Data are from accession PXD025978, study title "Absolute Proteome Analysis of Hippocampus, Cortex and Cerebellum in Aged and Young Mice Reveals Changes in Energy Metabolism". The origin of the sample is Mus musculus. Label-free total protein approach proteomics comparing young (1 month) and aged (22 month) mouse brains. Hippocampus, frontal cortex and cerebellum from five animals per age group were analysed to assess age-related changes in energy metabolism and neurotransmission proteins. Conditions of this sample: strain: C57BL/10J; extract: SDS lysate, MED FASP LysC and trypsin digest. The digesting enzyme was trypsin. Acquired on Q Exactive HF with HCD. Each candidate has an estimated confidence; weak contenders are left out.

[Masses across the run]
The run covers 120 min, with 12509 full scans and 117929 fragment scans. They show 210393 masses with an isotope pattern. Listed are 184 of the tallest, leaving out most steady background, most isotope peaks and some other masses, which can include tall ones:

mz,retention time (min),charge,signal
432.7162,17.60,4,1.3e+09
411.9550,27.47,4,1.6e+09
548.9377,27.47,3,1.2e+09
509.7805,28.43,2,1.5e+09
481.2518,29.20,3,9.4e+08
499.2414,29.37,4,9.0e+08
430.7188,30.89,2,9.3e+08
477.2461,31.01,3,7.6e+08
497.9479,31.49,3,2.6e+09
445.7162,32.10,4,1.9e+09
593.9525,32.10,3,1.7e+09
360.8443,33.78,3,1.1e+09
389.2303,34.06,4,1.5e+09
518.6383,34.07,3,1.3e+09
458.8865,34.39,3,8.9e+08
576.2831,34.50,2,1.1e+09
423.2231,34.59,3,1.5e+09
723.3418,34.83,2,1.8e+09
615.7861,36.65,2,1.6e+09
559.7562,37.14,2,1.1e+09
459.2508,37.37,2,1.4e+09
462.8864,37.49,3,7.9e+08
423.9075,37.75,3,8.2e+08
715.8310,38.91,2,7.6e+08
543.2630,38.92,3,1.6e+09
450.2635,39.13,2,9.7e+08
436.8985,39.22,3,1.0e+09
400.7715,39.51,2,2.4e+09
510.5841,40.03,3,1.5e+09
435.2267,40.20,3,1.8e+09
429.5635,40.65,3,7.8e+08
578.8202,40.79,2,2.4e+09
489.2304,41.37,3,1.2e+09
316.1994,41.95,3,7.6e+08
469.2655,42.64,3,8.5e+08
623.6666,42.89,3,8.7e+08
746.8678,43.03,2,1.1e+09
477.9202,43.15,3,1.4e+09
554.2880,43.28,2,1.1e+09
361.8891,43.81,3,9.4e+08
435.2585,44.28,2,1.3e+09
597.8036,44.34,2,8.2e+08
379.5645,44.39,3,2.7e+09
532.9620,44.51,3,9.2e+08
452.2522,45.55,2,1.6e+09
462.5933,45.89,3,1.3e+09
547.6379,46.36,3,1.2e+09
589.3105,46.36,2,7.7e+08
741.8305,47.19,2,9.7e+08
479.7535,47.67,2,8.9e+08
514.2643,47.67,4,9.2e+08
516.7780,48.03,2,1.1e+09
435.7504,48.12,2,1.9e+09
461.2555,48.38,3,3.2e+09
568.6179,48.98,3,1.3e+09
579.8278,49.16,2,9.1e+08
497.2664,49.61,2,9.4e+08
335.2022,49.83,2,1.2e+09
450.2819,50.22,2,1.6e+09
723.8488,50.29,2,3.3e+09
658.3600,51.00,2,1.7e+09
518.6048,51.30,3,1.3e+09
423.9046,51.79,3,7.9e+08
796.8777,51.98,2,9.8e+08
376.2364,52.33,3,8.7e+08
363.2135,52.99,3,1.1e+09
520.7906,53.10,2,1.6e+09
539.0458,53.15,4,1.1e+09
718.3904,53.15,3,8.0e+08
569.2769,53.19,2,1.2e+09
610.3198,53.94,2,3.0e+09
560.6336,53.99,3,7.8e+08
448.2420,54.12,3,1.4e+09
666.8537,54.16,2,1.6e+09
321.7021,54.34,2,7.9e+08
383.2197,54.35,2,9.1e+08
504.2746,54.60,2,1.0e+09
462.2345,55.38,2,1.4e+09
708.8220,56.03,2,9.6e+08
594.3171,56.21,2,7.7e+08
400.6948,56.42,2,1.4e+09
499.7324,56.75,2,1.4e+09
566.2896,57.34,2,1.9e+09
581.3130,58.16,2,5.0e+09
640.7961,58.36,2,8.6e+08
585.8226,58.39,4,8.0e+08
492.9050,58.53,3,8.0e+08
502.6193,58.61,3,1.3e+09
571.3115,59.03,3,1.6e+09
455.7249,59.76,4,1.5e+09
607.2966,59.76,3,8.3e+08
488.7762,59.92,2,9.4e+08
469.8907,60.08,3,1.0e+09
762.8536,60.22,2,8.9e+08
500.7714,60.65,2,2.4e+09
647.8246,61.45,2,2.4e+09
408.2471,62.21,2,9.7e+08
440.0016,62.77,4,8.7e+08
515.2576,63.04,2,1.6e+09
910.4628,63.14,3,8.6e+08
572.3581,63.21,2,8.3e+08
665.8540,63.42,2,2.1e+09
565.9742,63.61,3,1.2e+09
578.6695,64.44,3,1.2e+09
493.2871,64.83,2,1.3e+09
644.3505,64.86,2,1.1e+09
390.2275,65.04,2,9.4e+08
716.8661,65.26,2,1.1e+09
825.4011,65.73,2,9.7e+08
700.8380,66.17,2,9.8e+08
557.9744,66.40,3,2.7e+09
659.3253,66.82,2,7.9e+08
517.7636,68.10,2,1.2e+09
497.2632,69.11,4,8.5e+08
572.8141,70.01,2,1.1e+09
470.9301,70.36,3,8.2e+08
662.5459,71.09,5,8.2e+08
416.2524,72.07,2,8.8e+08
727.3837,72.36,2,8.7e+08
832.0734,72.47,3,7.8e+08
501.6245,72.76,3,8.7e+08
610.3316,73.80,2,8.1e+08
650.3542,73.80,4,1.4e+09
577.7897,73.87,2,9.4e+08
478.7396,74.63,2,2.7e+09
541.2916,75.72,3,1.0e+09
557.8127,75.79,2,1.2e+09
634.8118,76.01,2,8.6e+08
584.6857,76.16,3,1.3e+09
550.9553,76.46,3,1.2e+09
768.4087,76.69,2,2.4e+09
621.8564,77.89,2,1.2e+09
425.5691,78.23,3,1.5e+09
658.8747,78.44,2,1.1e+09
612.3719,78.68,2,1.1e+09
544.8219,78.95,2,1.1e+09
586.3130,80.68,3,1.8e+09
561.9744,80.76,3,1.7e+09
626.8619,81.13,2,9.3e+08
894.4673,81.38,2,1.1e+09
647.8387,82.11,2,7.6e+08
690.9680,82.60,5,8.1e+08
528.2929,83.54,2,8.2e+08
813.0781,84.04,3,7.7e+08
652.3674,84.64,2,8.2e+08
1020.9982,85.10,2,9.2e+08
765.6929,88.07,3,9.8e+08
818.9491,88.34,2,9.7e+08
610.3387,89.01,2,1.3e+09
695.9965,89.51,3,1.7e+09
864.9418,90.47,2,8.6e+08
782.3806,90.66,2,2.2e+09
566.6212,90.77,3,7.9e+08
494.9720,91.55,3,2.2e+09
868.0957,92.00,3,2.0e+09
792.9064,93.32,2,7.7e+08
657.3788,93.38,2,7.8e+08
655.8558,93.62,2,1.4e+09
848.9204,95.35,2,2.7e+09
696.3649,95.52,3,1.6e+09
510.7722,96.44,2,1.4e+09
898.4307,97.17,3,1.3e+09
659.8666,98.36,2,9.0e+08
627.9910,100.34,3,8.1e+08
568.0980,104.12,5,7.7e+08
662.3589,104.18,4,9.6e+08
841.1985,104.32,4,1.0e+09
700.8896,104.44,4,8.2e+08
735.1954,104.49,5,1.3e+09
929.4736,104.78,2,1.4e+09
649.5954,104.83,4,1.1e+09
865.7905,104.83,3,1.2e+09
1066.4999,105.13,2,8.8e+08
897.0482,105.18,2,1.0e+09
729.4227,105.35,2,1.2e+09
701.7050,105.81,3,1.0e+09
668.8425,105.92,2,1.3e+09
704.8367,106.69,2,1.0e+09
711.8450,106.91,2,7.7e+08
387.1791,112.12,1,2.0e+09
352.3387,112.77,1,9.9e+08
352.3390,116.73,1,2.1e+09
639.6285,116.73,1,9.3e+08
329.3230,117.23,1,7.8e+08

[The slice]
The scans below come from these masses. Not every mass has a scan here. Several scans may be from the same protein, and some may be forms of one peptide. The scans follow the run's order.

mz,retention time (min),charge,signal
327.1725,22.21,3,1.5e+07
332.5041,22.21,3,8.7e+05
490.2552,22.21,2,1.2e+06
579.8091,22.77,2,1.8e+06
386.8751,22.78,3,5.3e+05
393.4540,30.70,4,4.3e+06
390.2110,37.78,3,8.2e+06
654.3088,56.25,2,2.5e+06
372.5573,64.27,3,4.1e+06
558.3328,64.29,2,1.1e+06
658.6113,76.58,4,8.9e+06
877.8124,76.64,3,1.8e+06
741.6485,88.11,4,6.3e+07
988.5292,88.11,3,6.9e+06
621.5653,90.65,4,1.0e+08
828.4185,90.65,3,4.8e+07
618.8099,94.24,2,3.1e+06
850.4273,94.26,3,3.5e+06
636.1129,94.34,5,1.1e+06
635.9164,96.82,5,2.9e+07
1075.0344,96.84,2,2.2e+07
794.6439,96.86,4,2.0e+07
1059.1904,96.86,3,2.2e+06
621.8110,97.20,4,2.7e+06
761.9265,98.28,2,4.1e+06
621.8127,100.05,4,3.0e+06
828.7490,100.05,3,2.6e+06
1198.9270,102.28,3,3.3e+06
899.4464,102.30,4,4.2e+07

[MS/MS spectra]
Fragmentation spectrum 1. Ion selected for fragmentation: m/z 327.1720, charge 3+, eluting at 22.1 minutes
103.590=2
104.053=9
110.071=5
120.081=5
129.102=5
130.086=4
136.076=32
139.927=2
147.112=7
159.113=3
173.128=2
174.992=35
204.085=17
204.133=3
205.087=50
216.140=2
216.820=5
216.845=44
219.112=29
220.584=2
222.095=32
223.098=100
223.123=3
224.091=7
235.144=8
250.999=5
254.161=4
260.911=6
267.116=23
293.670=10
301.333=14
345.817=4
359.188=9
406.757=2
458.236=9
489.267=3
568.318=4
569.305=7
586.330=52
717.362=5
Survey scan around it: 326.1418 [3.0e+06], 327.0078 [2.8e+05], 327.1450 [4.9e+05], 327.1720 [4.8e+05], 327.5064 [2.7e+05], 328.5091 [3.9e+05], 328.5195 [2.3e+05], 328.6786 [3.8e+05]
Interpretation: VYMPREGK 98%
Protein: Spectrin beta chain, non-erythrocytic 1 (Sptbn1, Q62261)
Assignments: 147.112 y1 +K, 204.133 y2 +G, 586.330 y5 +PRE, 293.670 y5(2+), 717.362 y6 +M, 359.188 y6(2+), 129.102 y1-H2O, 130.086 y1-NH3, 568.318 y5-H2O, 569.305 y5-NH3, 235.144 a2, 104.053 imm. M, 136.076 imm. Y

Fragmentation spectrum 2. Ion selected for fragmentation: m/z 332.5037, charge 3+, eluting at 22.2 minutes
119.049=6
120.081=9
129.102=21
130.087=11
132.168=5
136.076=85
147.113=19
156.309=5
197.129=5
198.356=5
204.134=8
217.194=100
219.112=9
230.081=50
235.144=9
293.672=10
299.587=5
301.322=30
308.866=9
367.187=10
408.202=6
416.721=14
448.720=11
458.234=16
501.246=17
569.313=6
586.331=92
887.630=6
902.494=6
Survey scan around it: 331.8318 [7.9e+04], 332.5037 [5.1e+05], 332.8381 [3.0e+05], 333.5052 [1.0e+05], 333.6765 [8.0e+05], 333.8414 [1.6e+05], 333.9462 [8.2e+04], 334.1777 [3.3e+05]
Relative to scan 1, this peptide measures about 16.00 Da heavier. The peaks in common include that scan's y1, y2, y5 and y5(2+). Moved by the same mass, divided by the ion's charge: scan 1's y6(2+) to 367.187.
Interpretation: VYM[+15.9949]PREGK 99%
Protein: Spectrin beta chain, non-erythrocytic 1 (Sptbn1, Q62261)
Assignments: 147.113 y1 +K, 204.134 y2 +G, 586.331 y5 +PRE, 293.672 y5(2+), 367.187 y6(2+) +M[+15.9949], 448.720 y7(2+) +Y, 129.102 y1-H2O, 130.087 y1-NH3, 416.721 y7-CH4SO(2+), 235.144 a2, 136.076 imm. Y

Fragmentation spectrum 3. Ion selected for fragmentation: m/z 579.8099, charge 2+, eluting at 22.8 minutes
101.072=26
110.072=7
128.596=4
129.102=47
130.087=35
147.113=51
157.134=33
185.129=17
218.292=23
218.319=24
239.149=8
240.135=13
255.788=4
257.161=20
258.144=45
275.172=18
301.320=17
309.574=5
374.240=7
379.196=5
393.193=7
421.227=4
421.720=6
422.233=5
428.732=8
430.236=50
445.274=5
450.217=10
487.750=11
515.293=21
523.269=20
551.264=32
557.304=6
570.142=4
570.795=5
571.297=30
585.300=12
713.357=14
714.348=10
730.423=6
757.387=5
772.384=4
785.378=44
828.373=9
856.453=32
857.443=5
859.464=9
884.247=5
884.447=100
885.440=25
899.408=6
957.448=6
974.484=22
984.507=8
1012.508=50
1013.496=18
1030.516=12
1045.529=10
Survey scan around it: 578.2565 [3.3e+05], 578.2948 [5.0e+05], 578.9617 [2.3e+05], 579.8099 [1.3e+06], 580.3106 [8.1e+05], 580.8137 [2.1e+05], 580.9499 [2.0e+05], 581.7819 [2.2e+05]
Interpretation: LADEREAVQK 99%
Protein: Spectrin beta chain, non-erythrocytic 1 (Sptbn1, Q62261)
Assignments: 147.113 y1 +K, 275.172 y2 +Q, 374.240 y3 +V, 445.274 y4 +A, 730.423 y6 +RE, 859.464 y7 +E, 430.236 y7(2+), 974.484 y8 +D, 487.750 y8(2+), 1045.529 y9 +A, 523.269 y9(2+), 185.129 b2 +LA, 585.300 b5 +DER, 714.348 b6 +E, 785.378 b7 +A, 393.193 b7(2+), 884.447 b8 +V, 1012.508 b9 +Q, 129.102 y1-H2O, 130.087 y1-NH3, 257.161 y2-H2O, 258.144 y2-NH3, 421.227 y7-H2O(2+), 421.720 y7-NH3(2+), 157.134 a2, 557.304 a5, 757.387 a7, 856.453 a8, 984.507 a9, 571.297 p-NH3(2+), 101.072 imm. Q

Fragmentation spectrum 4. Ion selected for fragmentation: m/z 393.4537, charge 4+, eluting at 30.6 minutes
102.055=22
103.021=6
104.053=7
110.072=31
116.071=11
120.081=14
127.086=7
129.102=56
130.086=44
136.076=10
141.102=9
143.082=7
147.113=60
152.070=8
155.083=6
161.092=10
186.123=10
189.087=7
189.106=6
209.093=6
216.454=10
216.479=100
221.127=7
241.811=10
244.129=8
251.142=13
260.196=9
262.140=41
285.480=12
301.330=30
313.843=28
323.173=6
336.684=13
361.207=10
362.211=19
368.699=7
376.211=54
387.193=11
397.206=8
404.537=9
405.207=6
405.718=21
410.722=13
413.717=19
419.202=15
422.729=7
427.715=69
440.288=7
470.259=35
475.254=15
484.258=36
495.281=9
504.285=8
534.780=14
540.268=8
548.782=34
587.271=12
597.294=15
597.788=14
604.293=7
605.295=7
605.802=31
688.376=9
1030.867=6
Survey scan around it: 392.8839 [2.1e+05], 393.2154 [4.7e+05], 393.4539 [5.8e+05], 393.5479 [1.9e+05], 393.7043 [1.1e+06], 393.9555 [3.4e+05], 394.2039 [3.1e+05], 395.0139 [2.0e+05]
Interpretation: GRMRIHCLENVDK 99%
Protein: Spectrin beta chain, non-erythrocytic 1 (Sptbn1, Q62261)
Assignments: 147.113 y1 +K, 262.140 y2 +D, 361.207 y3 +V, 475.254 y4 +N, 604.293 y5 +E, 251.142 b4(2+), 376.211 b6(2+) +IH, 427.715 b7(2+) +C, 285.480 b7(3+), 484.258 b8(2+) +L, 323.173 b8(3+), 548.782 b9(2+) +E, 605.802 b10(2+) +N, 129.102 y1-H2O, 130.086 y1-NH3, 244.129 y2-H2O, 587.271 y5-NH3, 419.202 b7-NH3(2+), 540.268 b9-NH3(2+), 597.294 b10-NH3(2+), 102.055 imm. E, 104.053 imm. M, 110.072 imm. H

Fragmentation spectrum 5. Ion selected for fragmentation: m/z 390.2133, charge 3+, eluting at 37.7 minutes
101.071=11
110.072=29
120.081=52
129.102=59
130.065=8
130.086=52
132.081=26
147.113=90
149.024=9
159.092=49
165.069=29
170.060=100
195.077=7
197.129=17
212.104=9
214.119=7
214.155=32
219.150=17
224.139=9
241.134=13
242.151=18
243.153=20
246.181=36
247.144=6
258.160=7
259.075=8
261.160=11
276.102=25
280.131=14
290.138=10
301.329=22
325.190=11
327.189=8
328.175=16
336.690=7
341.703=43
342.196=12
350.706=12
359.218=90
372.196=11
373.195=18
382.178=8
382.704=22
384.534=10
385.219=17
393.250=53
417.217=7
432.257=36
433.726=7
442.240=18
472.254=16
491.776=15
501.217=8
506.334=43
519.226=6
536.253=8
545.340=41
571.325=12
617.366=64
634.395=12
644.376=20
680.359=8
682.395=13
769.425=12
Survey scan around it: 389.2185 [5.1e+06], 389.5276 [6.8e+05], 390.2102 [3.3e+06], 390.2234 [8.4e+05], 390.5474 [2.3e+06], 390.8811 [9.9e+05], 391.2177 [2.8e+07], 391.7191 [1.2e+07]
Interpretation: WVNSHLARVS 99%
Protein: Spectrin beta chain, non-erythrocytic 1 (Sptbn1, Q62261) (or a close relative)
Assignments: 432.257 y4, 545.340 y5 +L, 682.395 y6 +H, 341.703 y6(2+), 769.425 y7 +S, 385.219 y7(2+), 442.240 y8(2+) +N, 491.776 y9(2+) +V, 433.726 y8-NH3(2+), 258.160 a2, 384.534 p-NH3(3+), 110.072 imm. H, 159.092 imm. W

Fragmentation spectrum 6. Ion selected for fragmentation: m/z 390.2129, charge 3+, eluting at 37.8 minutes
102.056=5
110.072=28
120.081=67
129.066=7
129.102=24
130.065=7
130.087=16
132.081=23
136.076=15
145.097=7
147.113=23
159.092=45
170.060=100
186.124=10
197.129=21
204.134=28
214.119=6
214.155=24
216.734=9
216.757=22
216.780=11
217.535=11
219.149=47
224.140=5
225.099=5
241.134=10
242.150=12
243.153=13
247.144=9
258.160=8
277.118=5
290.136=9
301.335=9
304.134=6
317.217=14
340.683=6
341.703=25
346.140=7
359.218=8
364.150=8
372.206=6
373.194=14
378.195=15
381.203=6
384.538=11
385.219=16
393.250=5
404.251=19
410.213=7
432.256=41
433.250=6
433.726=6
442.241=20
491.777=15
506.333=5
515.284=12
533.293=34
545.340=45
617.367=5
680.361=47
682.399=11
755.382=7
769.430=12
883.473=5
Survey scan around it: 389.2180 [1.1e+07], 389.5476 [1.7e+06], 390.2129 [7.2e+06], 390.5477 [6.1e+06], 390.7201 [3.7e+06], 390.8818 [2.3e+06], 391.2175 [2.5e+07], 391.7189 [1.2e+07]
Same precursor as scan 5 and at about the same time. The peaks in common include that scan's y4, y5, y6, y6(2+), y7, y7(2+), y8(2+) and y9(2+).
Interpretation: WVNSHLARVS 99%
Protein: Spectrin beta chain, non-erythrocytic 1 (Sptbn1, Q62261) (or a close relative)
Assignments: 432.256 y4, 545.340 y5 +L, 682.399 y6 +H, 341.703 y6(2+), 769.430 y7 +S, 385.219 y7(2+), 883.473 y8 +N, 442.241 y8(2+), 491.777 y9(2+) +V, 433.726 y8-NH3(2+), 304.134 b5-NH3(2+), 258.160 a2, 372.206 a3, 384.538 p-NH3(3+), 110.072 imm. H, 159.092 imm. W

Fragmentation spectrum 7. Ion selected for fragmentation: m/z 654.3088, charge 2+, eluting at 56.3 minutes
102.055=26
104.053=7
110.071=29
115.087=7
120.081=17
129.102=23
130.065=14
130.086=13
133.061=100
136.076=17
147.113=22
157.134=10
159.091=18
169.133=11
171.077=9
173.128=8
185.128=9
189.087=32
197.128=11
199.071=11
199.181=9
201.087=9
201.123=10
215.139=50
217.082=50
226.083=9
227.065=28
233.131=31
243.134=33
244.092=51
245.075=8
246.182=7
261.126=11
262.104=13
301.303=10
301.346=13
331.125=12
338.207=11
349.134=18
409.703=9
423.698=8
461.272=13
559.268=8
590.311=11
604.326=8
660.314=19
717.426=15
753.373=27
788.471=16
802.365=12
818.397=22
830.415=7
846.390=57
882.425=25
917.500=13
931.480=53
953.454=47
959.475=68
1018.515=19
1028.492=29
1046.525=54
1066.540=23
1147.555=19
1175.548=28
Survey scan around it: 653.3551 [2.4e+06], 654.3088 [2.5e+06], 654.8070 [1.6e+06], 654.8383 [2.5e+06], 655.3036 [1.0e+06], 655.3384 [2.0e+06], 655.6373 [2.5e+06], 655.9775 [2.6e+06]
Interpretation: AAMRETWLSEN 99%
Protein: Spectrin beta chain, non-erythrocytic 1 (Sptbn1, Q62261)
Assignments: 133.061 y1 +N, 262.104 y2 +E, 349.134 y3 +S, 559.268 b5, 660.314 b6 +T, 846.390 b7 +W, 423.698 b7(2+), 959.475 b8 +L, 1175.548 b10 +SE, 244.092 y2-H2O, 245.075 y2-NH3, 331.125 y3-H2O, 1028.492 b9-H2O, 115.087 a2, 818.397 a7, 931.480 a8, 1147.555 a10, 102.055 imm. E, 104.053 imm. M, 159.091 imm. W

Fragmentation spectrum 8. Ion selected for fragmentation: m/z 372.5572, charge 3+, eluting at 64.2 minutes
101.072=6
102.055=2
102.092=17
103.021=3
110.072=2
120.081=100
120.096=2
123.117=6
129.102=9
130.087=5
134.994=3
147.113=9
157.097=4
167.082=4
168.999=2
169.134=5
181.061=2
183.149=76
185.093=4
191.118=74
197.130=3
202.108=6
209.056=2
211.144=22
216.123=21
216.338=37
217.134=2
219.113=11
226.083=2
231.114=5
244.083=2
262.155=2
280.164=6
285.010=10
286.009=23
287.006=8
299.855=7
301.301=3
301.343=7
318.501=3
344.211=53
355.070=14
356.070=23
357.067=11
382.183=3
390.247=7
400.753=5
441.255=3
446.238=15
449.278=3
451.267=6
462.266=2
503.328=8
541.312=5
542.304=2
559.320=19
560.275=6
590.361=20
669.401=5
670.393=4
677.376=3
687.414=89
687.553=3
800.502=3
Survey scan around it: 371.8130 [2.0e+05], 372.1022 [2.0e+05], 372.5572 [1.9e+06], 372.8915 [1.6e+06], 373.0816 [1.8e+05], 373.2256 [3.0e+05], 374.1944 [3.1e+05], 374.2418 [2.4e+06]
Interpretation: AFPLPSLSRK 99%
Protein: YjeF N-terminal domain-containing protein 3 (Yjefn3, F6W8I0)
Assignments: 147.113 y1 +K, 390.247 y3 +SR, 503.328 y4 +L, 590.361 y5 +S, 687.414 y6 +P, 344.211 y6(2+), 800.502 y7 +L, 400.753 y7(2+), 449.278 y8(2+) +P, 299.855 y8(3+), 219.113 b2 +AF, 129.102 y1-H2O, 130.087 y1-NH3, 669.401 y6-H2O, 670.393 y6-NH3, 191.118 a2, 157.097 PS-CO internal, 167.082 PS-H2O internal, 183.149 PL-CO internal, 185.093 PS internal, 211.144 PL internal, 541.312 PSLSR internal, 120.081 imm. F

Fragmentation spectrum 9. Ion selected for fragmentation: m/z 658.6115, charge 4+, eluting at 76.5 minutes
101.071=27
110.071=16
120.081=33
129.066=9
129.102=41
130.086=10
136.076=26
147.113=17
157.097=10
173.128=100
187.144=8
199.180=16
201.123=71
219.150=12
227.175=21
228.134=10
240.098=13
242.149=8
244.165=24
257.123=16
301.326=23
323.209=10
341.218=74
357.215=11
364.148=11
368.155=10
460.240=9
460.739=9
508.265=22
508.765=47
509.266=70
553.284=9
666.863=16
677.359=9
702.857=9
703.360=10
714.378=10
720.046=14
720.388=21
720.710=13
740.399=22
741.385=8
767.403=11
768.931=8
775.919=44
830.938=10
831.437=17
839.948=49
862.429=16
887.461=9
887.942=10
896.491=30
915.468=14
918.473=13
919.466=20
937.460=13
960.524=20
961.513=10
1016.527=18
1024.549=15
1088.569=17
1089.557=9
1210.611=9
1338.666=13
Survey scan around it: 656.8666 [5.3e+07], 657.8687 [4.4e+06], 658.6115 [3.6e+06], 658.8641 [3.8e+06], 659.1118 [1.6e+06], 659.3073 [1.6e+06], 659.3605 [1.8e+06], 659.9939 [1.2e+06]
Interpretation: SLVGVQQQLQAFNTYRTVEKPPK 99%
Protein: Spectrin beta chain, non-erythrocytic 1 (Sptbn1, Q62261)
Assignments: 147.113 y1 +K, 244.165 y2 +P, 341.218 y3 +P, 666.863 y11(2+), 740.399 y12(2+) +F, 775.919 y13(2+) +A, 839.948 y14(2+) +Q, 896.491 y15(2+) +L, 960.524 y16(2+) +Q, 1024.549 y17(2+) +Q, 1088.569 y18(2+) +Q, 201.123 b2 +SL, 357.215 b4 +VG, 129.102 y1-H2O, 130.086 y1-NH3, 323.209 y3-H2O, 767.403 y13-NH3(2+), 830.938 y14-H2O(2+), 831.437 y14-NH3(2+), 173.128 a2, 157.097 VG internal, 228.134 VQ internal, 242.149 QL internal, 257.123 QQ internal, 101.071 imm. Q, 120.081 imm. F, 136.076 imm. Y

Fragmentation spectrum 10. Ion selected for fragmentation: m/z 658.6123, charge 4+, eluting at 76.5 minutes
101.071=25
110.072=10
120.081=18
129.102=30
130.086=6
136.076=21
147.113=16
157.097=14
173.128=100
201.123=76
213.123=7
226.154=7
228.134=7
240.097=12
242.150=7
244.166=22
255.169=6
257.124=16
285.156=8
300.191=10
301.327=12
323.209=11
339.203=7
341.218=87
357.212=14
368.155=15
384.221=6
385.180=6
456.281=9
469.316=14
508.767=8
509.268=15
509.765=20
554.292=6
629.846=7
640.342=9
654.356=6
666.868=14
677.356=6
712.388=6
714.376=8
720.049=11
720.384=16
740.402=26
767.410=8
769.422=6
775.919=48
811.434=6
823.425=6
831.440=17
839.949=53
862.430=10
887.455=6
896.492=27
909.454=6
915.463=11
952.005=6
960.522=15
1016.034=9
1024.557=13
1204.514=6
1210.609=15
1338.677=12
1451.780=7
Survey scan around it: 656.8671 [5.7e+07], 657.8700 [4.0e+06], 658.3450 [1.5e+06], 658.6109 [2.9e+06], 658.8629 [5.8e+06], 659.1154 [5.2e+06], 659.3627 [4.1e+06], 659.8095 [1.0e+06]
The same precursor as scan 9 and at about the same time. The peaks in common include that scan's y3, y11(2+), y12(2+), y13(2+), y14(2+), y15(2+), y16(2+) and y17(2+).
Interpretation: SLVGVQQQLQAFNTYRTVEKPPK 99%
Protein: Spectrin beta chain, non-erythrocytic 1 (Sptbn1, Q62261)
Assignments: 147.113 y1 +K, 244.166 y2 +P, 341.218 y3 +P, 469.316 y4 +K, 666.868 y11(2+), 740.402 y12(2+) +F, 775.919 y13(2+) +A, 839.949 y14(2+) +Q, 896.492 y15(2+) +L, 960.522 y16(2+) +Q, 1024.557 y17(2+) +Q, 201.123 b2 +SL, 300.191 b3 +V, 357.212 b4 +G, 456.281 b5 +V, 129.102 y1-H2O, 130.086 y1-NH3, 226.154 y2-H2O, 323.209 y3-H2O, 767.410 y13-NH3(2+), 831.440 y14-NH3(2+), 952.005 y16-NH3(2+), 1016.034 y17-NH3(2+), 339.203 b4-H2O, 823.425 b8-NH3, 173.128 a2, 654.356 p-NH3(4+), 157.097 VG internal, 228.134 VQ internal, 242.150 QL internal, 257.124 QQ internal, 285.156 GVQ internal, 384.221 VGVQ internal, 101.071 imm. Q, 120.081 imm. F, 136.076 imm. Y

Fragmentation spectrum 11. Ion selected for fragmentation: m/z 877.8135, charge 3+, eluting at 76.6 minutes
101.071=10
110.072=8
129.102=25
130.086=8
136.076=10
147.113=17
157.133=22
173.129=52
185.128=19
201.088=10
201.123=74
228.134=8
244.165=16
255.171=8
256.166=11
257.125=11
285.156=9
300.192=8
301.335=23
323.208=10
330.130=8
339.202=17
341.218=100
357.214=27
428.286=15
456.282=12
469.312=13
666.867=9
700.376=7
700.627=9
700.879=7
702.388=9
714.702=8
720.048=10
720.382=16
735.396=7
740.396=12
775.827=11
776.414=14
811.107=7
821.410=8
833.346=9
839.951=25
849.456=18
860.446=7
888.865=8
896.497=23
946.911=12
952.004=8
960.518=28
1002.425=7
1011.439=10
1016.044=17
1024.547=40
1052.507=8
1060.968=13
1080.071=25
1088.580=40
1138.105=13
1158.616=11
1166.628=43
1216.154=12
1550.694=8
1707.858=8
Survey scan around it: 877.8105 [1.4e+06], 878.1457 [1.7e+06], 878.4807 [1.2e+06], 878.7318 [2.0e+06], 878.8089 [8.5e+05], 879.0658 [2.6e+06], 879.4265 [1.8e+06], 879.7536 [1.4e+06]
Same neutral mass as scan 10, at another charge and at about the same time. The peaks in common include that scan's y3, y4, y11(2+), y12(2+), y14(2+), y15(2+), y16(2+) and y17(2+).
Interpretation: SLVGVQQQLQAFNTYRTVEKPPK 99%
Protein: Spectrin beta chain, non-erythrocytic 1 (Sptbn1, Q62261)
Assignments: 147.113 y1 +K, 244.165 y2 +P, 341.218 y3 +P, 469.312 y4 +K, 666.867 y11(2+), 740.396 y12(2+) +F, 839.951 y14(2+) +QA, 896.497 y15(2+) +L, 960.518 y16(2+) +Q, 1024.547 y17(2+) +Q, 1088.580 y18(2+) +Q, 1138.105 y19(2+) +V, 1166.628 y20(2+) +G, 1216.154 y21(2+) +V, 811.107 y21(3+), 201.123 b2 +SL, 300.192 b3 +V, 357.214 b4 +G, 456.282 b5 +V, 129.102 y1-H2O, 130.086 y1-NH3, 323.208 y3-H2O, 952.004 y16-NH3(2+), 1016.044 y17-NH3(2+), 1080.071 y18-NH3(2+), 339.202 b4-H2O, 173.129 a2, 428.286 a5, 228.134 VQ internal, 256.166 VGV internal, 257.125 QQ internal, 285.156 GVQ internal, 101.071 imm. Q, 136.076 imm. Y

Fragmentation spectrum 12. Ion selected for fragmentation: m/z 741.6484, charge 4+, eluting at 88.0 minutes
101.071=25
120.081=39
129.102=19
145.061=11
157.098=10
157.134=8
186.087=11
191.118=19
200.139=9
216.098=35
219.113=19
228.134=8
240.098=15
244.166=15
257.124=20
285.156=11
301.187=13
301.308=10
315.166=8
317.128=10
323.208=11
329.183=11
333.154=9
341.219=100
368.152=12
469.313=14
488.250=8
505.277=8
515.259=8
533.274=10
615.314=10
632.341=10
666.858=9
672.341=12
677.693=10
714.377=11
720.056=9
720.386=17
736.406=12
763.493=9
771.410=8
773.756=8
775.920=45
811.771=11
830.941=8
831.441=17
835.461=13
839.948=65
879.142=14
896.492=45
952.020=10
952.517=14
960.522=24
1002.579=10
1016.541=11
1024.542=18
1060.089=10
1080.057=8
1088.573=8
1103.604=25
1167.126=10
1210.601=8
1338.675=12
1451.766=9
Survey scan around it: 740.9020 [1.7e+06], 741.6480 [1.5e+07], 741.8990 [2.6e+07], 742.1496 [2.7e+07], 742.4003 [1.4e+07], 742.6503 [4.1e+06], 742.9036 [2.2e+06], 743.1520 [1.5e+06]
Relative to scan 10, this peptide measures about 332.14 Da heavier. The peaks in common include scan 10's y2, y3, y4, y13(2+), y14(2+), y15(2+), y16(2+) and y17(2+). Moved by the same mass: scan 10's b2 to 533.274 (b5 here), b3 to 632.341 (b6 here).
Interpretation: FANSLVGVQQQLQAFNTYRTVEKPPK 99%
Protein: Spectrin beta chain, non-erythrocytic 1 (Sptbn1, Q62261)
Assignments: 244.166 y2 +PK, 341.219 y3 +P, 469.313 y4 +K, 775.920 y13(2+), 839.948 y14(2+) +Q, 896.492 y15(2+) +L, 960.522 y16(2+) +Q, 1024.542 y17(2+) +Q, 1088.573 y18(2+) +Q, 219.113 b2 +FA, 333.154 b3 +N, 533.274 b5 +SL, 632.341 b6 +V, 129.102 y1-H2O, 323.208 y3-H2O, 830.941 y14-H2O(2+), 831.441 y14-NH3(2+), 1080.057 y18-NH3(2+), 515.259 b5-H2O, 615.314 b6-NH3, 672.341 b7-NH3, 771.410 b8-NH3, 191.118 a2, 505.277 a5, 157.098 VG internal, 186.087 AN internal, 200.139 VQ-CO internal, 216.098 NT internal, 228.134 VQ internal, 257.124 QQ internal, 285.156 GVQ internal, 315.166 NSL internal, 101.071 imm. Q, 120.081 imm. F

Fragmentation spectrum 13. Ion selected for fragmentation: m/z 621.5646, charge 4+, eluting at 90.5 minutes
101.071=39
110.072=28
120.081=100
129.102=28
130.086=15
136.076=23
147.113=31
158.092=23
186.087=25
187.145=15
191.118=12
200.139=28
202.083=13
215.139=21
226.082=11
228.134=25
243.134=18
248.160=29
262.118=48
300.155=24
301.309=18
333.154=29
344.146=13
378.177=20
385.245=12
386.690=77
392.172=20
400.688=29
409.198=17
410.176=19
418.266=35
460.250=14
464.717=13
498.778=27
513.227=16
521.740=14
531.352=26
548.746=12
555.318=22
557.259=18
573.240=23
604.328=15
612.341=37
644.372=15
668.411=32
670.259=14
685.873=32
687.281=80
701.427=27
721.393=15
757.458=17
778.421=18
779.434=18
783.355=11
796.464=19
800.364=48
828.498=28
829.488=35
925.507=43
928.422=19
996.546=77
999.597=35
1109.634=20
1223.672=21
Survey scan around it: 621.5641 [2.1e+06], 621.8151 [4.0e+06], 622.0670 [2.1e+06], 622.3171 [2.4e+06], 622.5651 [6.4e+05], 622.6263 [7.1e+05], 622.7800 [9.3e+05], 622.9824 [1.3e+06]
Interpretation: SNAHYNLQNAFNLAEQHLGLTK 99%
Protein: Spectrin beta chain, non-erythrocytic 1 (Sptbn1, Q62261)
Assignments: 147.113 y1 +K, 248.160 y2 +T, 418.266 y4 +GL, 531.352 y5 +L, 668.411 y6 +H, 796.464 y7 +Q, 925.507 y8 +E, 996.546 y9 +A, 498.778 y9(2+), 1109.634 y10 +L, 555.318 y10(2+), 1223.672 y11 +N, 612.341 y11(2+), 685.873 y12(2+) +F, 721.393 y13(2+) +A, 778.421 y14(2+) +N, 202.083 b2 +SN, 410.176 b4 +AH, 573.240 b5 +Y, 687.281 b6 +N, 344.146 b6(2+), 800.364 b7 +L, 400.688 b7(2+), 928.422 b8 +Q, 464.717 b8(2+), 521.740 b9(2+) +N, 557.259 b10(2+) +A, 129.102 y1-H2O, 130.086 y1-NH3, 779.434 y7-NH3, 392.172 b4-H2O, 670.259 b6-NH3, 513.227 b9-NH3(2+), 548.746 b10-NH3(2+), 158.092 NA-CO internal, 186.087 NA internal, 187.145 LT-CO internal, 200.139 NL-CO internal, 215.139 LT internal, 228.134 NL internal, 262.118 FN internal, 333.154 NAF internal, 385.245 LGLT internal, 101.071 imm. Q, 110.072 imm. H, 120.081 imm. F, 136.076 imm. Y
Likely co-fragmented peptide: IEGLQSLVNLR, 2+, precursor 621.36. Ions: 243.134 b2, 300.155 b3, 701.427 y6, 829.488 y7, 999.597 y9

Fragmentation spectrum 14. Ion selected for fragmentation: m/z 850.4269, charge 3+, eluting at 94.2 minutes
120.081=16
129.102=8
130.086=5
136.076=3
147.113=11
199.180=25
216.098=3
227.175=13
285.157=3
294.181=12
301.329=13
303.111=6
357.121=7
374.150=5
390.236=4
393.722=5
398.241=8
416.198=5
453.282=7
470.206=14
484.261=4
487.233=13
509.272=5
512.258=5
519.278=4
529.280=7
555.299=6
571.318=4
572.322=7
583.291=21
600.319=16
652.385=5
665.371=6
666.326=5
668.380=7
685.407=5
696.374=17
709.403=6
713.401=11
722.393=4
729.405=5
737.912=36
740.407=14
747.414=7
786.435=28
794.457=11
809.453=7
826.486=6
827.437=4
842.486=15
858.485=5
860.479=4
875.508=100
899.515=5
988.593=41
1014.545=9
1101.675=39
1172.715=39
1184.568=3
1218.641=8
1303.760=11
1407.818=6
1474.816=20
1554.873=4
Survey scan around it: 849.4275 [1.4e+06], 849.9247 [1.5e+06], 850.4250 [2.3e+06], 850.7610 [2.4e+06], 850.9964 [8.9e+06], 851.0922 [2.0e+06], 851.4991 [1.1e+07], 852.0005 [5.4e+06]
Interpretation: ENQRLVSQDNFGFDLPAVEAATK 90%
Protein: Spectrin beta chain, non-erythrocytic 1 (Sptbn1, Q62261)
Assignments: 147.113 y1 +K, 390.236 y4 +AAT, 519.278 y5 +E, 786.435 y8 +PAV, 393.722 y8(2+), 899.515 y9 +L, 1014.545 y10 +D, 1218.641 y12 +GF, 740.407 b6, 827.437 b7 +S, 1184.568 b10 +QDN, 666.326 b11(2+) +F, 129.102 y1-H2O, 130.086 y1-NH3, 722.393 b6-H2O, 216.098 a2, 120.081 imm. F

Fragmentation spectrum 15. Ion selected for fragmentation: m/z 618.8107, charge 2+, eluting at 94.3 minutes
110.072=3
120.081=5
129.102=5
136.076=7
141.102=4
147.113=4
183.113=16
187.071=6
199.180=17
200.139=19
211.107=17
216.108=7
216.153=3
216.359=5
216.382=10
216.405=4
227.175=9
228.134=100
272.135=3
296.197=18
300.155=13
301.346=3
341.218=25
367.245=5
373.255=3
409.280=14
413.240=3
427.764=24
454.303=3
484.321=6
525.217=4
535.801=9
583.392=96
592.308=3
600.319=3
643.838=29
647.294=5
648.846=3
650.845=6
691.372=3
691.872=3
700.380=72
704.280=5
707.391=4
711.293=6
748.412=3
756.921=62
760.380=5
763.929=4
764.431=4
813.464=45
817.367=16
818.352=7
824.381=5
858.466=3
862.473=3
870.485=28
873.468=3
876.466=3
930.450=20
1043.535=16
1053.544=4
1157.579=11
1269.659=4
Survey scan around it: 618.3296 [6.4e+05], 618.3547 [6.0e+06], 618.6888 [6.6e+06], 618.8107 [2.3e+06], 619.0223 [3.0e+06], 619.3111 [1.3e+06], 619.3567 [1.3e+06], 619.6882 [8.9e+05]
Interpretation: DALLLWCQM[+15.9949]K 90%
Protein: Spectrin beta chain, non-erythrocytic 1 (Sptbn1, Q62261) (or a close relative)
Assignments: 147.113 y1 +K, 525.217 y4 +CQM[+15.9949], 711.293 y5 +W, 824.381 y6 +L, 187.071 b2 +DA, 300.155 b3 +L, 413.240 b4 +L, 129.102 y1-H2O, 647.294 y5-CH4SO, 760.380 y6-CH4SO, 873.468 y7-CH4SO
Likely co-fragmented peptide: INIILSETDRDPLRVV, 3+, precursor 618.36. Ions: 228.134 b2, 341.218 b3, 373.255 y3, 454.303 b4, 583.392 y5

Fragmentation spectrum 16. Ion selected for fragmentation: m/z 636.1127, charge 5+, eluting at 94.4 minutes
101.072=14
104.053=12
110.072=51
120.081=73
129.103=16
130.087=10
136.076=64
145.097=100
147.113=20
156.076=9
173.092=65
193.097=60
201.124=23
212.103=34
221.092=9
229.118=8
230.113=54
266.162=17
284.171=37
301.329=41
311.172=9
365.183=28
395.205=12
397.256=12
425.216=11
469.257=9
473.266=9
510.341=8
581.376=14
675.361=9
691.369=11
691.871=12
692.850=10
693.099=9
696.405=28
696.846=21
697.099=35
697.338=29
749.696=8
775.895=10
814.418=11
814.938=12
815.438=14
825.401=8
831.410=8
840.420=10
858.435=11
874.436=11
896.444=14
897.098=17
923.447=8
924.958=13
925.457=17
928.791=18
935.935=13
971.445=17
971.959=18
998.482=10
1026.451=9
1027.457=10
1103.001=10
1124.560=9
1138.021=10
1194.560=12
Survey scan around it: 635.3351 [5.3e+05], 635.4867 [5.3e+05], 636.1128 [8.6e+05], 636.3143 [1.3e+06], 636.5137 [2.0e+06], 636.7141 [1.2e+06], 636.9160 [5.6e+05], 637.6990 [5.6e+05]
Interpretation: TAGYPNVNIHNFTTSWRDGMAFN[+0.9840]ALIHK 98%
Protein: Spectrin beta chain, non-erythrocytic 1 (Sptbn1, Q62261)
Assignments: 147.113 y1 +K, 284.171 y2 +H, 397.256 y3 +I, 510.341 y4 +L, 581.376 y5 +A, 696.405 y6 +N[+0.9840], 874.436 y15(2+), 924.958 y16(2+) +T, 998.482 y17(2+) +F, 749.696 y19(3+) +HN, 825.401 y21(3+) +NI, 858.435 y22(3+) +V, 896.444 y23(3+) +N, 928.791 y24(3+) +P, 173.092 b2 +TA, 230.113 b3 +G, 129.103 y1-H2O, 130.087 y1-NH3, 266.162 y2-H2O, 212.103 b3-H2O, 971.959 b17-NH3(2+), 145.097 a2, 193.097 GY-CO internal, 221.092 GY internal, 311.172 PNV internal, 425.216 PNVN internal, 675.361 PNVNIH internal, 104.053 imm. M, 110.072 imm. H, 120.081 imm. F, 136.076 imm. Y, 925.457 y16(2+) isotope

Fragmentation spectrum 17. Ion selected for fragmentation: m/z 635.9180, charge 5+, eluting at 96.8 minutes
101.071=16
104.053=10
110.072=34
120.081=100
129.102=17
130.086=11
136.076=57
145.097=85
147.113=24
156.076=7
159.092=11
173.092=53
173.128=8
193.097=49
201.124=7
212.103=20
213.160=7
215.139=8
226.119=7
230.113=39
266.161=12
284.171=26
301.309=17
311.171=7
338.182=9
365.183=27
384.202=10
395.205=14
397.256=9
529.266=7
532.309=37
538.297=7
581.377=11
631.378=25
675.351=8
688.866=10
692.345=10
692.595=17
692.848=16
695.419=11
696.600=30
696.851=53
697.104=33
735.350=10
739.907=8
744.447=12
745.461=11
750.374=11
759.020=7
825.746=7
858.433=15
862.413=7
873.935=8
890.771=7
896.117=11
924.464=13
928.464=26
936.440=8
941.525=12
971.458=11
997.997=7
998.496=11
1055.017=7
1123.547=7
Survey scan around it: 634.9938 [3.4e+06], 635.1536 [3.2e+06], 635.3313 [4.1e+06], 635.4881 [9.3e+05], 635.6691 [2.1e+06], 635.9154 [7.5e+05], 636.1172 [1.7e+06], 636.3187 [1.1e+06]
Compared with scan 16, this peptide measures about 0.97 Da lighter. Shared peaks include that scan's b2, b3, y1, y2, y3 and y5. Shifted by that mass, divided by the ion's charge: scan 16's y6 to 695.419, y15(2+) to 873.935, y16(2+) to 924.464, y17(2+) to 997.997, y23(3+) to 896.117.
Interpretation: TAGYPNVNIHNFTTSWRDGMAFNALIHK 99%
Protein: Spectrin beta chain, non-erythrocytic 1 (Sptbn1, Q62261)
Assignments: 147.113 y1 +K, 284.171 y2 +H, 397.256 y3 +I, 581.377 y5 +AL, 695.419 y6 +N, 873.935 y15(2+), 924.464 y16(2+) +T, 997.997 y17(2+) +F, 1055.017 y18(2+) +N, 1123.547 y19(2+) +H, 896.117 y23(3+), 928.464 y24(3+) +P, 173.092 b2 +TA, 230.113 b3 +G, 129.102 y1-H2O, 130.086 y1-NH3, 266.161 y2-H2O, 212.103 b3-H2O, 145.097 a2, 311.171 PNV internal, 538.297 PNVNI internal, 675.351 PNVNIH internal, 104.053 imm. M, 110.072 imm. H, 120.081 imm. F, 136.076 imm. Y, 159.092 imm. W, 998.496 y17(2+) isotope

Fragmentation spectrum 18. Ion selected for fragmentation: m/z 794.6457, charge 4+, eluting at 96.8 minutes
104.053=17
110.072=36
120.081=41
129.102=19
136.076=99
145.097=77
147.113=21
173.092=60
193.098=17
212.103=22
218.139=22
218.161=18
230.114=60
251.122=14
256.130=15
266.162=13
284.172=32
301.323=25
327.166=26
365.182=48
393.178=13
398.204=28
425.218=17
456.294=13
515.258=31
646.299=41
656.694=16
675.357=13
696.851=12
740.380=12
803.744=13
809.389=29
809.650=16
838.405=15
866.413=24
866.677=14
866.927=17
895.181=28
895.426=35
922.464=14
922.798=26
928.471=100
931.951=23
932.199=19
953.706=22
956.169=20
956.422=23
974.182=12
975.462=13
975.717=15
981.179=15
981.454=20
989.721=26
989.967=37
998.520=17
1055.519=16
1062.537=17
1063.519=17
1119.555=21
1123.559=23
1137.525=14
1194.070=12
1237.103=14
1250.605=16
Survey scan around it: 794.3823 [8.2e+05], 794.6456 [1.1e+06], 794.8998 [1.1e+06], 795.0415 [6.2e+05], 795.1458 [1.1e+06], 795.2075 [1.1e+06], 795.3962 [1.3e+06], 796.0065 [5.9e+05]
Same neutral mass as scan 17, at another charge and at about the same time. Recurring here: that scan's b2, b3, y1, y2, y19(2+) and y24(3+).
Interpretation: TAGYPNVNIHNFTTSWRDGMAFNALIHK 90%
Protein: Spectrin beta chain, non-erythrocytic 1 (Sptbn1, Q62261)
Assignments: 147.113 y1 +K, 284.172 y2 +H, 1123.559 y19(2+), 1237.103 y21(2+) +NI, 928.471 y24(3+) +PNV, 173.092 b2 +TA, 230.114 b3 +G, 393.178 b4 +Y, 809.389 b15(2+), 129.102 y1-H2O, 266.162 y2-H2O, 212.103 b3-H2O, 145.097 a2, 365.182 a4, 425.218 PNVN internal, 675.357 PNVNIH internal, 104.053 imm. M, 110.072 imm. H, 120.081 imm. F, 136.076 imm. Y

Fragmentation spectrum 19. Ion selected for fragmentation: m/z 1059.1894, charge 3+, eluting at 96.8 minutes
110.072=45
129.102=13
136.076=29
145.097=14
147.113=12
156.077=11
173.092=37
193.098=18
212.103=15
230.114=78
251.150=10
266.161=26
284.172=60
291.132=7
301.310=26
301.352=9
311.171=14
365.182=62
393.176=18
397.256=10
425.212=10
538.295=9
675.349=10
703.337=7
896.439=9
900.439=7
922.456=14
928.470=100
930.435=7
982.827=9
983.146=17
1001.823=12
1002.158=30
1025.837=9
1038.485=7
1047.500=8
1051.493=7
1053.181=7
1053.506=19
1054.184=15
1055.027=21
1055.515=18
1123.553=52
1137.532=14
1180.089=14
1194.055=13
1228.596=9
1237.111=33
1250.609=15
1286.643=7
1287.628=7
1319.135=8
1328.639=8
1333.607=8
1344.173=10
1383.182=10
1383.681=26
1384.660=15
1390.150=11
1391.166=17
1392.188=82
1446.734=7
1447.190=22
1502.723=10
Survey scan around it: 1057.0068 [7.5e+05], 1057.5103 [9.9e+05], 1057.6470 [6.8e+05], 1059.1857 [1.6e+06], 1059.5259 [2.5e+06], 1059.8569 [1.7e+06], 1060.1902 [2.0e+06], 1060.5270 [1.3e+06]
Same neutral mass as scan 17, in a different charge state and at about the same time. Shared peaks include scan 17's b2, b3, y1, y2, y3, y18(2+) and y19(2+).
Interpretation: TAGYPNVNIHNFTTSWRDGMAFNALIHK 90%
Protein: Spectrin beta chain, non-erythrocytic 1 (Sptbn1, Q62261)
Assignments: 147.113 y1 +K, 284.172 y2 +H, 397.256 y3 +I, 1055.027 y18(2+), 1123.553 y19(2+) +H, 1180.089 y20(2+) +I, 1237.111 y21(2+) +N, 1286.643 y22(2+) +V, 1392.188 y24(2+) +PN, 1001.823 y26(3+) +GY, 173.092 b2 +TA, 230.114 b3 +G, 393.176 b4 +Y, 703.337 b7 +PNV, 1328.639 b12, 1333.607 b24(2+), 1390.150 b25(2+) +L, 129.102 y1-H2O, 266.161 y2-H2O, 1228.596 y21-NH3(2+), 1383.182 y24-H2O(2+), 1383.681 y24-NH3(2+), 212.103 b3-H2O, 145.097 a2, 365.182 a4, 675.349 a7, 1053.181 p-H2O(3+), 1053.506 p-NH3(3+), 251.150 IH internal, 311.171 PNV internal, 425.212 PNVN internal, 538.295 PNVNI internal, 110.072 imm. H, 136.076 imm. Y, 1002.158 y26(3+) isotope

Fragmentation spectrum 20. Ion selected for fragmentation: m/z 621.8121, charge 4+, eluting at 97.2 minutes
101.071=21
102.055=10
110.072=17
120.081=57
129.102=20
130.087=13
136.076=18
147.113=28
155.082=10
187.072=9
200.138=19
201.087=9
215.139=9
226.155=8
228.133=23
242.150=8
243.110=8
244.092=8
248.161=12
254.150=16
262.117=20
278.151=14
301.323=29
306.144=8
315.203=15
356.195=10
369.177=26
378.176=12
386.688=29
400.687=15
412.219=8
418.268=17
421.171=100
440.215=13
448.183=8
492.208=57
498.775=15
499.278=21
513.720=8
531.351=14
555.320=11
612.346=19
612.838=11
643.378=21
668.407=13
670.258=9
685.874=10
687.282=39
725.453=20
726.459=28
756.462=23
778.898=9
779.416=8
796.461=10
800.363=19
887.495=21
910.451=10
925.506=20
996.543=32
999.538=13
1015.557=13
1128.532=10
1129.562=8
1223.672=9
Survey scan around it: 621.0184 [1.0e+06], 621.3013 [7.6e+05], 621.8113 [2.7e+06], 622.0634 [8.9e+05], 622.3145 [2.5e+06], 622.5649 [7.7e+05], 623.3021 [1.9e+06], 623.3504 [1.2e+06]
Compared with scan 13, the neutral mass is about 0.99 Da heavier. Shared peaks include scan 13's y7, y8, y9, y9(2+), y10(2+), y11, y11(2+) and y12(2+). Moved by the same mass, divided by the ion's charge: scan 13's y14(2+) to 778.898.
Interpretation: SNAHYNLQN[+0.9840]AFNLAEQHLGLTK 95%
Protein: Spectrin beta chain, non-erythrocytic 1 (Sptbn1, Q62261)
Assignments: 147.113 y1 +K, 248.161 y2 +T, 418.268 y4 +GL, 531.351 y5 +L, 668.407 y6 +H, 796.461 y7 +Q, 925.506 y8 +E, 996.543 y9 +A, 498.775 y9(2+), 555.320 y10(2+) +L, 1223.672 y11 +N, 612.346 y11(2+), 685.874 y12(2+) +F, 778.898 y14(2+) +N[+0.9840]A, 687.282 b6, 800.363 b7 +L, 400.687 b7(2+), 129.102 y1-H2O, 130.087 y1-NH3, 670.258 b6-NH3, 513.720 b9-NH3(2+), 356.195 NLQ internal, 448.183 N[+0.9840]AFN internal, 101.071 imm. Q, 102.055 imm. E, 110.072 imm. H, 120.081 imm. F, 136.076 imm. Y

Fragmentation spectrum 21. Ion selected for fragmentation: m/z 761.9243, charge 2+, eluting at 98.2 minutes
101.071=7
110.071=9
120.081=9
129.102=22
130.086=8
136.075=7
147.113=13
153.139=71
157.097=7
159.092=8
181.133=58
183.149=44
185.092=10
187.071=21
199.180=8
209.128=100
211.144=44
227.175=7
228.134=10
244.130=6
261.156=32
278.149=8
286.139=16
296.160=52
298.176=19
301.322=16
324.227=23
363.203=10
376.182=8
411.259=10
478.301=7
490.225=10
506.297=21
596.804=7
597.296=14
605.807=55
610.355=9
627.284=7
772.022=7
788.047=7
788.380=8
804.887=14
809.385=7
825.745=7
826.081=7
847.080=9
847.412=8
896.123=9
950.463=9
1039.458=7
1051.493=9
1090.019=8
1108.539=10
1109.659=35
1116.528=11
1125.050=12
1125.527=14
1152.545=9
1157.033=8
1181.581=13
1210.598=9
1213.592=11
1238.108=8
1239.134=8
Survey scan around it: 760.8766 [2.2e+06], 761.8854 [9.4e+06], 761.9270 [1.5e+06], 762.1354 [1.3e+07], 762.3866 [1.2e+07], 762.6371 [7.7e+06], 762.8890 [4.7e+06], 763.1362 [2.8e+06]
Interpretation: DAVQPDVLVSLAAPK 90%
Protein: YjeF N-terminal domain-containing protein 3 (Yjefn3, F6W8I0)
Assignments: 147.113 y1 +K, 1109.659 y11, 187.071 b2 +DA, 286.139 b3 +V, 129.102 y1-H2O, 130.086 y1-NH3, 298.176 y3-NH3, 610.355 y12-H2O(2+), 101.071 imm. Q

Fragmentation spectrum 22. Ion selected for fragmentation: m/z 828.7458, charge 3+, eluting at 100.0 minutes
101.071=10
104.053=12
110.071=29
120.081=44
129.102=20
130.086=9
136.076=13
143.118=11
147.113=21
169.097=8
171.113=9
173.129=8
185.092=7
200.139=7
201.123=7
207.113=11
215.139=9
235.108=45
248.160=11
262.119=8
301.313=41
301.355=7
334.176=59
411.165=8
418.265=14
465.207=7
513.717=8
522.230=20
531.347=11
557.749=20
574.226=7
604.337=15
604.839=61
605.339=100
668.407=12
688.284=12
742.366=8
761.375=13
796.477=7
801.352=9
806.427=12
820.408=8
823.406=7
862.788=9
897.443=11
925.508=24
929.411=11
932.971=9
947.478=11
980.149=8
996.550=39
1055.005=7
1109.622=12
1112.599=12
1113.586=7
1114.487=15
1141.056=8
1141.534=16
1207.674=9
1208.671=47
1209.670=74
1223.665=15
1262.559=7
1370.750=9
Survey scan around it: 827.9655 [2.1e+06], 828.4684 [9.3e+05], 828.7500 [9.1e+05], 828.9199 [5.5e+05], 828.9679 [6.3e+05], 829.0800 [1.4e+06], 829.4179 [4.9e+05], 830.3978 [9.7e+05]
Same neutral mass as scan 20, in a different charge state, but 3 min later. A modification may sit on another residue here, which would move the fragments between the two sites. The peaks in common include that scan's y2, y4, y5, y6, y7, y8, y9 and y11.
Interpretation: SN[+0.9840]AHYNLQNAFNLAEQHLGLTK 95%
Protein: Spectrin beta chain, non-erythrocytic 1 (Sptbn1, Q62261)
Assignments: 147.113 y1 +K, 248.160 y2 +T, 418.265 y4 +GL, 531.347 y5 +L, 668.407 y6 +H, 796.477 y7 +Q, 925.508 y8 +E, 996.550 y9 +A, 1109.622 y10 +L, 1223.665 y11 +N, 1370.750 y12 +F, 411.165 b4, 574.226 b5 +Y, 801.352 b7 +NL, 929.411 b8 +Q, 465.207 b8(2+), 522.230 b9(2+) +N, 1114.487 b10 +A, 557.749 b10(2+), 129.102 y1-H2O, 130.086 y1-NH3, 201.123 y4-NH3(2+), 947.478 y17-NH3(2+), 513.717 b9-NH3(2+), 101.071 imm. Q, 110.071 imm. H, 120.081 imm. F, 136.076 imm. Y

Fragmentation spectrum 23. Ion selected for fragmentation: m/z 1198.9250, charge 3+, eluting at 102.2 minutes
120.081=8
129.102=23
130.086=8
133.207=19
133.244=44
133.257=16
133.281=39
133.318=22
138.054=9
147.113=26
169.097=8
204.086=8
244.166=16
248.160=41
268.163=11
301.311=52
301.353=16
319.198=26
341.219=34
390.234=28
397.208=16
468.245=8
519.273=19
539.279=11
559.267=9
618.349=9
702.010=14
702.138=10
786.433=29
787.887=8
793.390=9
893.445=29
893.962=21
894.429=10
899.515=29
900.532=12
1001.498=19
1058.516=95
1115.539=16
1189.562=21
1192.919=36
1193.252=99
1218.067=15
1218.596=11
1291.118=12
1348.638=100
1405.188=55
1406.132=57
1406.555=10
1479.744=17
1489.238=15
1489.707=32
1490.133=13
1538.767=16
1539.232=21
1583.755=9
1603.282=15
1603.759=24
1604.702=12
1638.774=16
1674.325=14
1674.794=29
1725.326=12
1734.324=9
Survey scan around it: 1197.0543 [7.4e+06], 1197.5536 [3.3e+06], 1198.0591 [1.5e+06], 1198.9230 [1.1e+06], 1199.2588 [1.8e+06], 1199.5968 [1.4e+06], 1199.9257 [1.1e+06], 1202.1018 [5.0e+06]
Relative to scan 14, the neutral mass is about 1045.49 Da heavier. Shared peaks include scan 14's y1, y4, y5, y8 and y9.
Interpretation: AAMRETWLSENQRLVSQDNFGFDLPAVEAATK 90%
Protein: Spectrin beta chain, non-erythrocytic 1 (Sptbn1, Q62261)
Assignments: 147.113 y1 +K, 248.160 y2 +T, 319.198 y3 +A, 390.234 y4 +A, 519.273 y5 +E, 618.349 y6 +V, 786.433 y8 +PA, 899.515 y9 +L, 1479.744 y14, 559.267 b5, 893.445 b15(2+), 1058.516 b18(2+) +SQD, 1115.539 b19(2+) +N, 1291.118 b22(2+) +FGF, 1348.638 b23(2+) +D, 1405.188 b24(2+) +L, 1489.238 b26(2+) +PA, 1538.767 b27(2+) +V, 1603.282 b28(2+) +E, 1638.774 b29(2+) +A, 1674.325 b30(2+) +A, 129.102 y1-H2O, 130.086 y1-NH3, 1192.919 p-H2O(3+), 1193.252 p-NH3(3+), 169.097 PA internal, 397.208 DLPA internal, 468.245 PAVEA internal, 539.279 PAVEAA internal, 120.081 imm. F

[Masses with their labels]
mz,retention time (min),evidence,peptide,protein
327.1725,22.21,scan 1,VYMPREGK,Sptbn1
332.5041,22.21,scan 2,VYM[+15.9949]PREGK,Sptbn1
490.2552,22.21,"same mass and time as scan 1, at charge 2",VYMPREGK,Sptbn1
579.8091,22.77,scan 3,LADEREAVQK,Sptbn1
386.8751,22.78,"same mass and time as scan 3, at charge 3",LADEREAVQK,Sptbn1
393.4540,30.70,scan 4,GRMRIHCLENVDK,Sptbn1
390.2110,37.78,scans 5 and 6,WVNSHLARVS,Sptbn1 (or a close relative)
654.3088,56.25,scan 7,AAMRETWLSEN,Sptbn1
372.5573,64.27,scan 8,AFPLPSLSRK,Yjefn3
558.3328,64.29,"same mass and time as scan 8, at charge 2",AFPLPSLSRK,Yjefn3
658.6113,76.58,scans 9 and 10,SLVGVQQQLQAFNTYRTVEKPPK,Sptbn1
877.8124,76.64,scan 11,SLVGVQQQLQAFNTYRTVEKPPK,Sptbn1
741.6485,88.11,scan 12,FANSLVGVQQQLQAFNTYRTVEKPPK,Sptbn1
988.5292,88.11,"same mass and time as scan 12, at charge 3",FANSLVGVQQQLQAFNTYRTVEKPPK,Sptbn1
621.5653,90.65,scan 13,SNAHYNLQNAFNLAEQHLGLTK,Sptbn1
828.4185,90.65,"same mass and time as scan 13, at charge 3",SNAHYNLQNAFNLAEQHLGLTK,Sptbn1
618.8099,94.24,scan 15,DALLLWCQM[+15.9949]K,Sptbn1 (or a close relative)
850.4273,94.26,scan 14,ENQRLVSQDNFGFDLPAVEAATK,Sptbn1
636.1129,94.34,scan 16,TAGYPNVNIHNFTTSWRDGMAFN[+0.9840]ALIHK,Sptbn1
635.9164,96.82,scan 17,TAGYPNVNIHNFTTSWRDGMAFNALIHK,Sptbn1
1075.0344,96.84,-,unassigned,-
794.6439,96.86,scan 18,TAGYPNVNIHNFTTSWRDGMAFNALIHK,Sptbn1
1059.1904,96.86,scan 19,TAGYPNVNIHNFTTSWRDGMAFNALIHK,Sptbn1
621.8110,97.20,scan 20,SNAHYNLQN[+0.9840]AFNLAEQHLGLTK,Sptbn1
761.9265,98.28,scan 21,DAVQPDVLVSLAAPK,Yjefn3
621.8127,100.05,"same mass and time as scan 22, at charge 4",SN[+0.9840]AHYNLQNAFNLAEQHLGLTK,Sptbn1
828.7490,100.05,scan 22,SN[+0.9840]AHYNLQNAFNLAEQHLGLTK,Sptbn1
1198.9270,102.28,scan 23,AAMRETWLSENQRLVSQDNFGFDLPAVEAATK,Sptbn1
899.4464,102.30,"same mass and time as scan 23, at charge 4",AAMRETWLSENQRLVSQDNFGFDLPAVEAATK,Sptbn1

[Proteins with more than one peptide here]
- Scans 1, 2, 3, 4, 5, 6, 7, 9, 10, 11, 12, 13, 14, 15, 16, 17, 18, 19, 20, 22 and 23: 12 peptides of Spectrin beta chain, non-erythrocytic 1 (Sptbn1, Q62261). These scans cover residues 48-57, 63-72, 106-118, 177-214, 228-249, 330-355, 380-387 and 431-462 of its 2363 residues. 2 of the peptides could also come from a close relative.
- Scans 8 and 21: 2 peptides of YjeF N-terminal domain-containing protein 3 (Yjefn3, F6W8I0). These scans cover residues 59-68 and 195-209 of its 251 residues.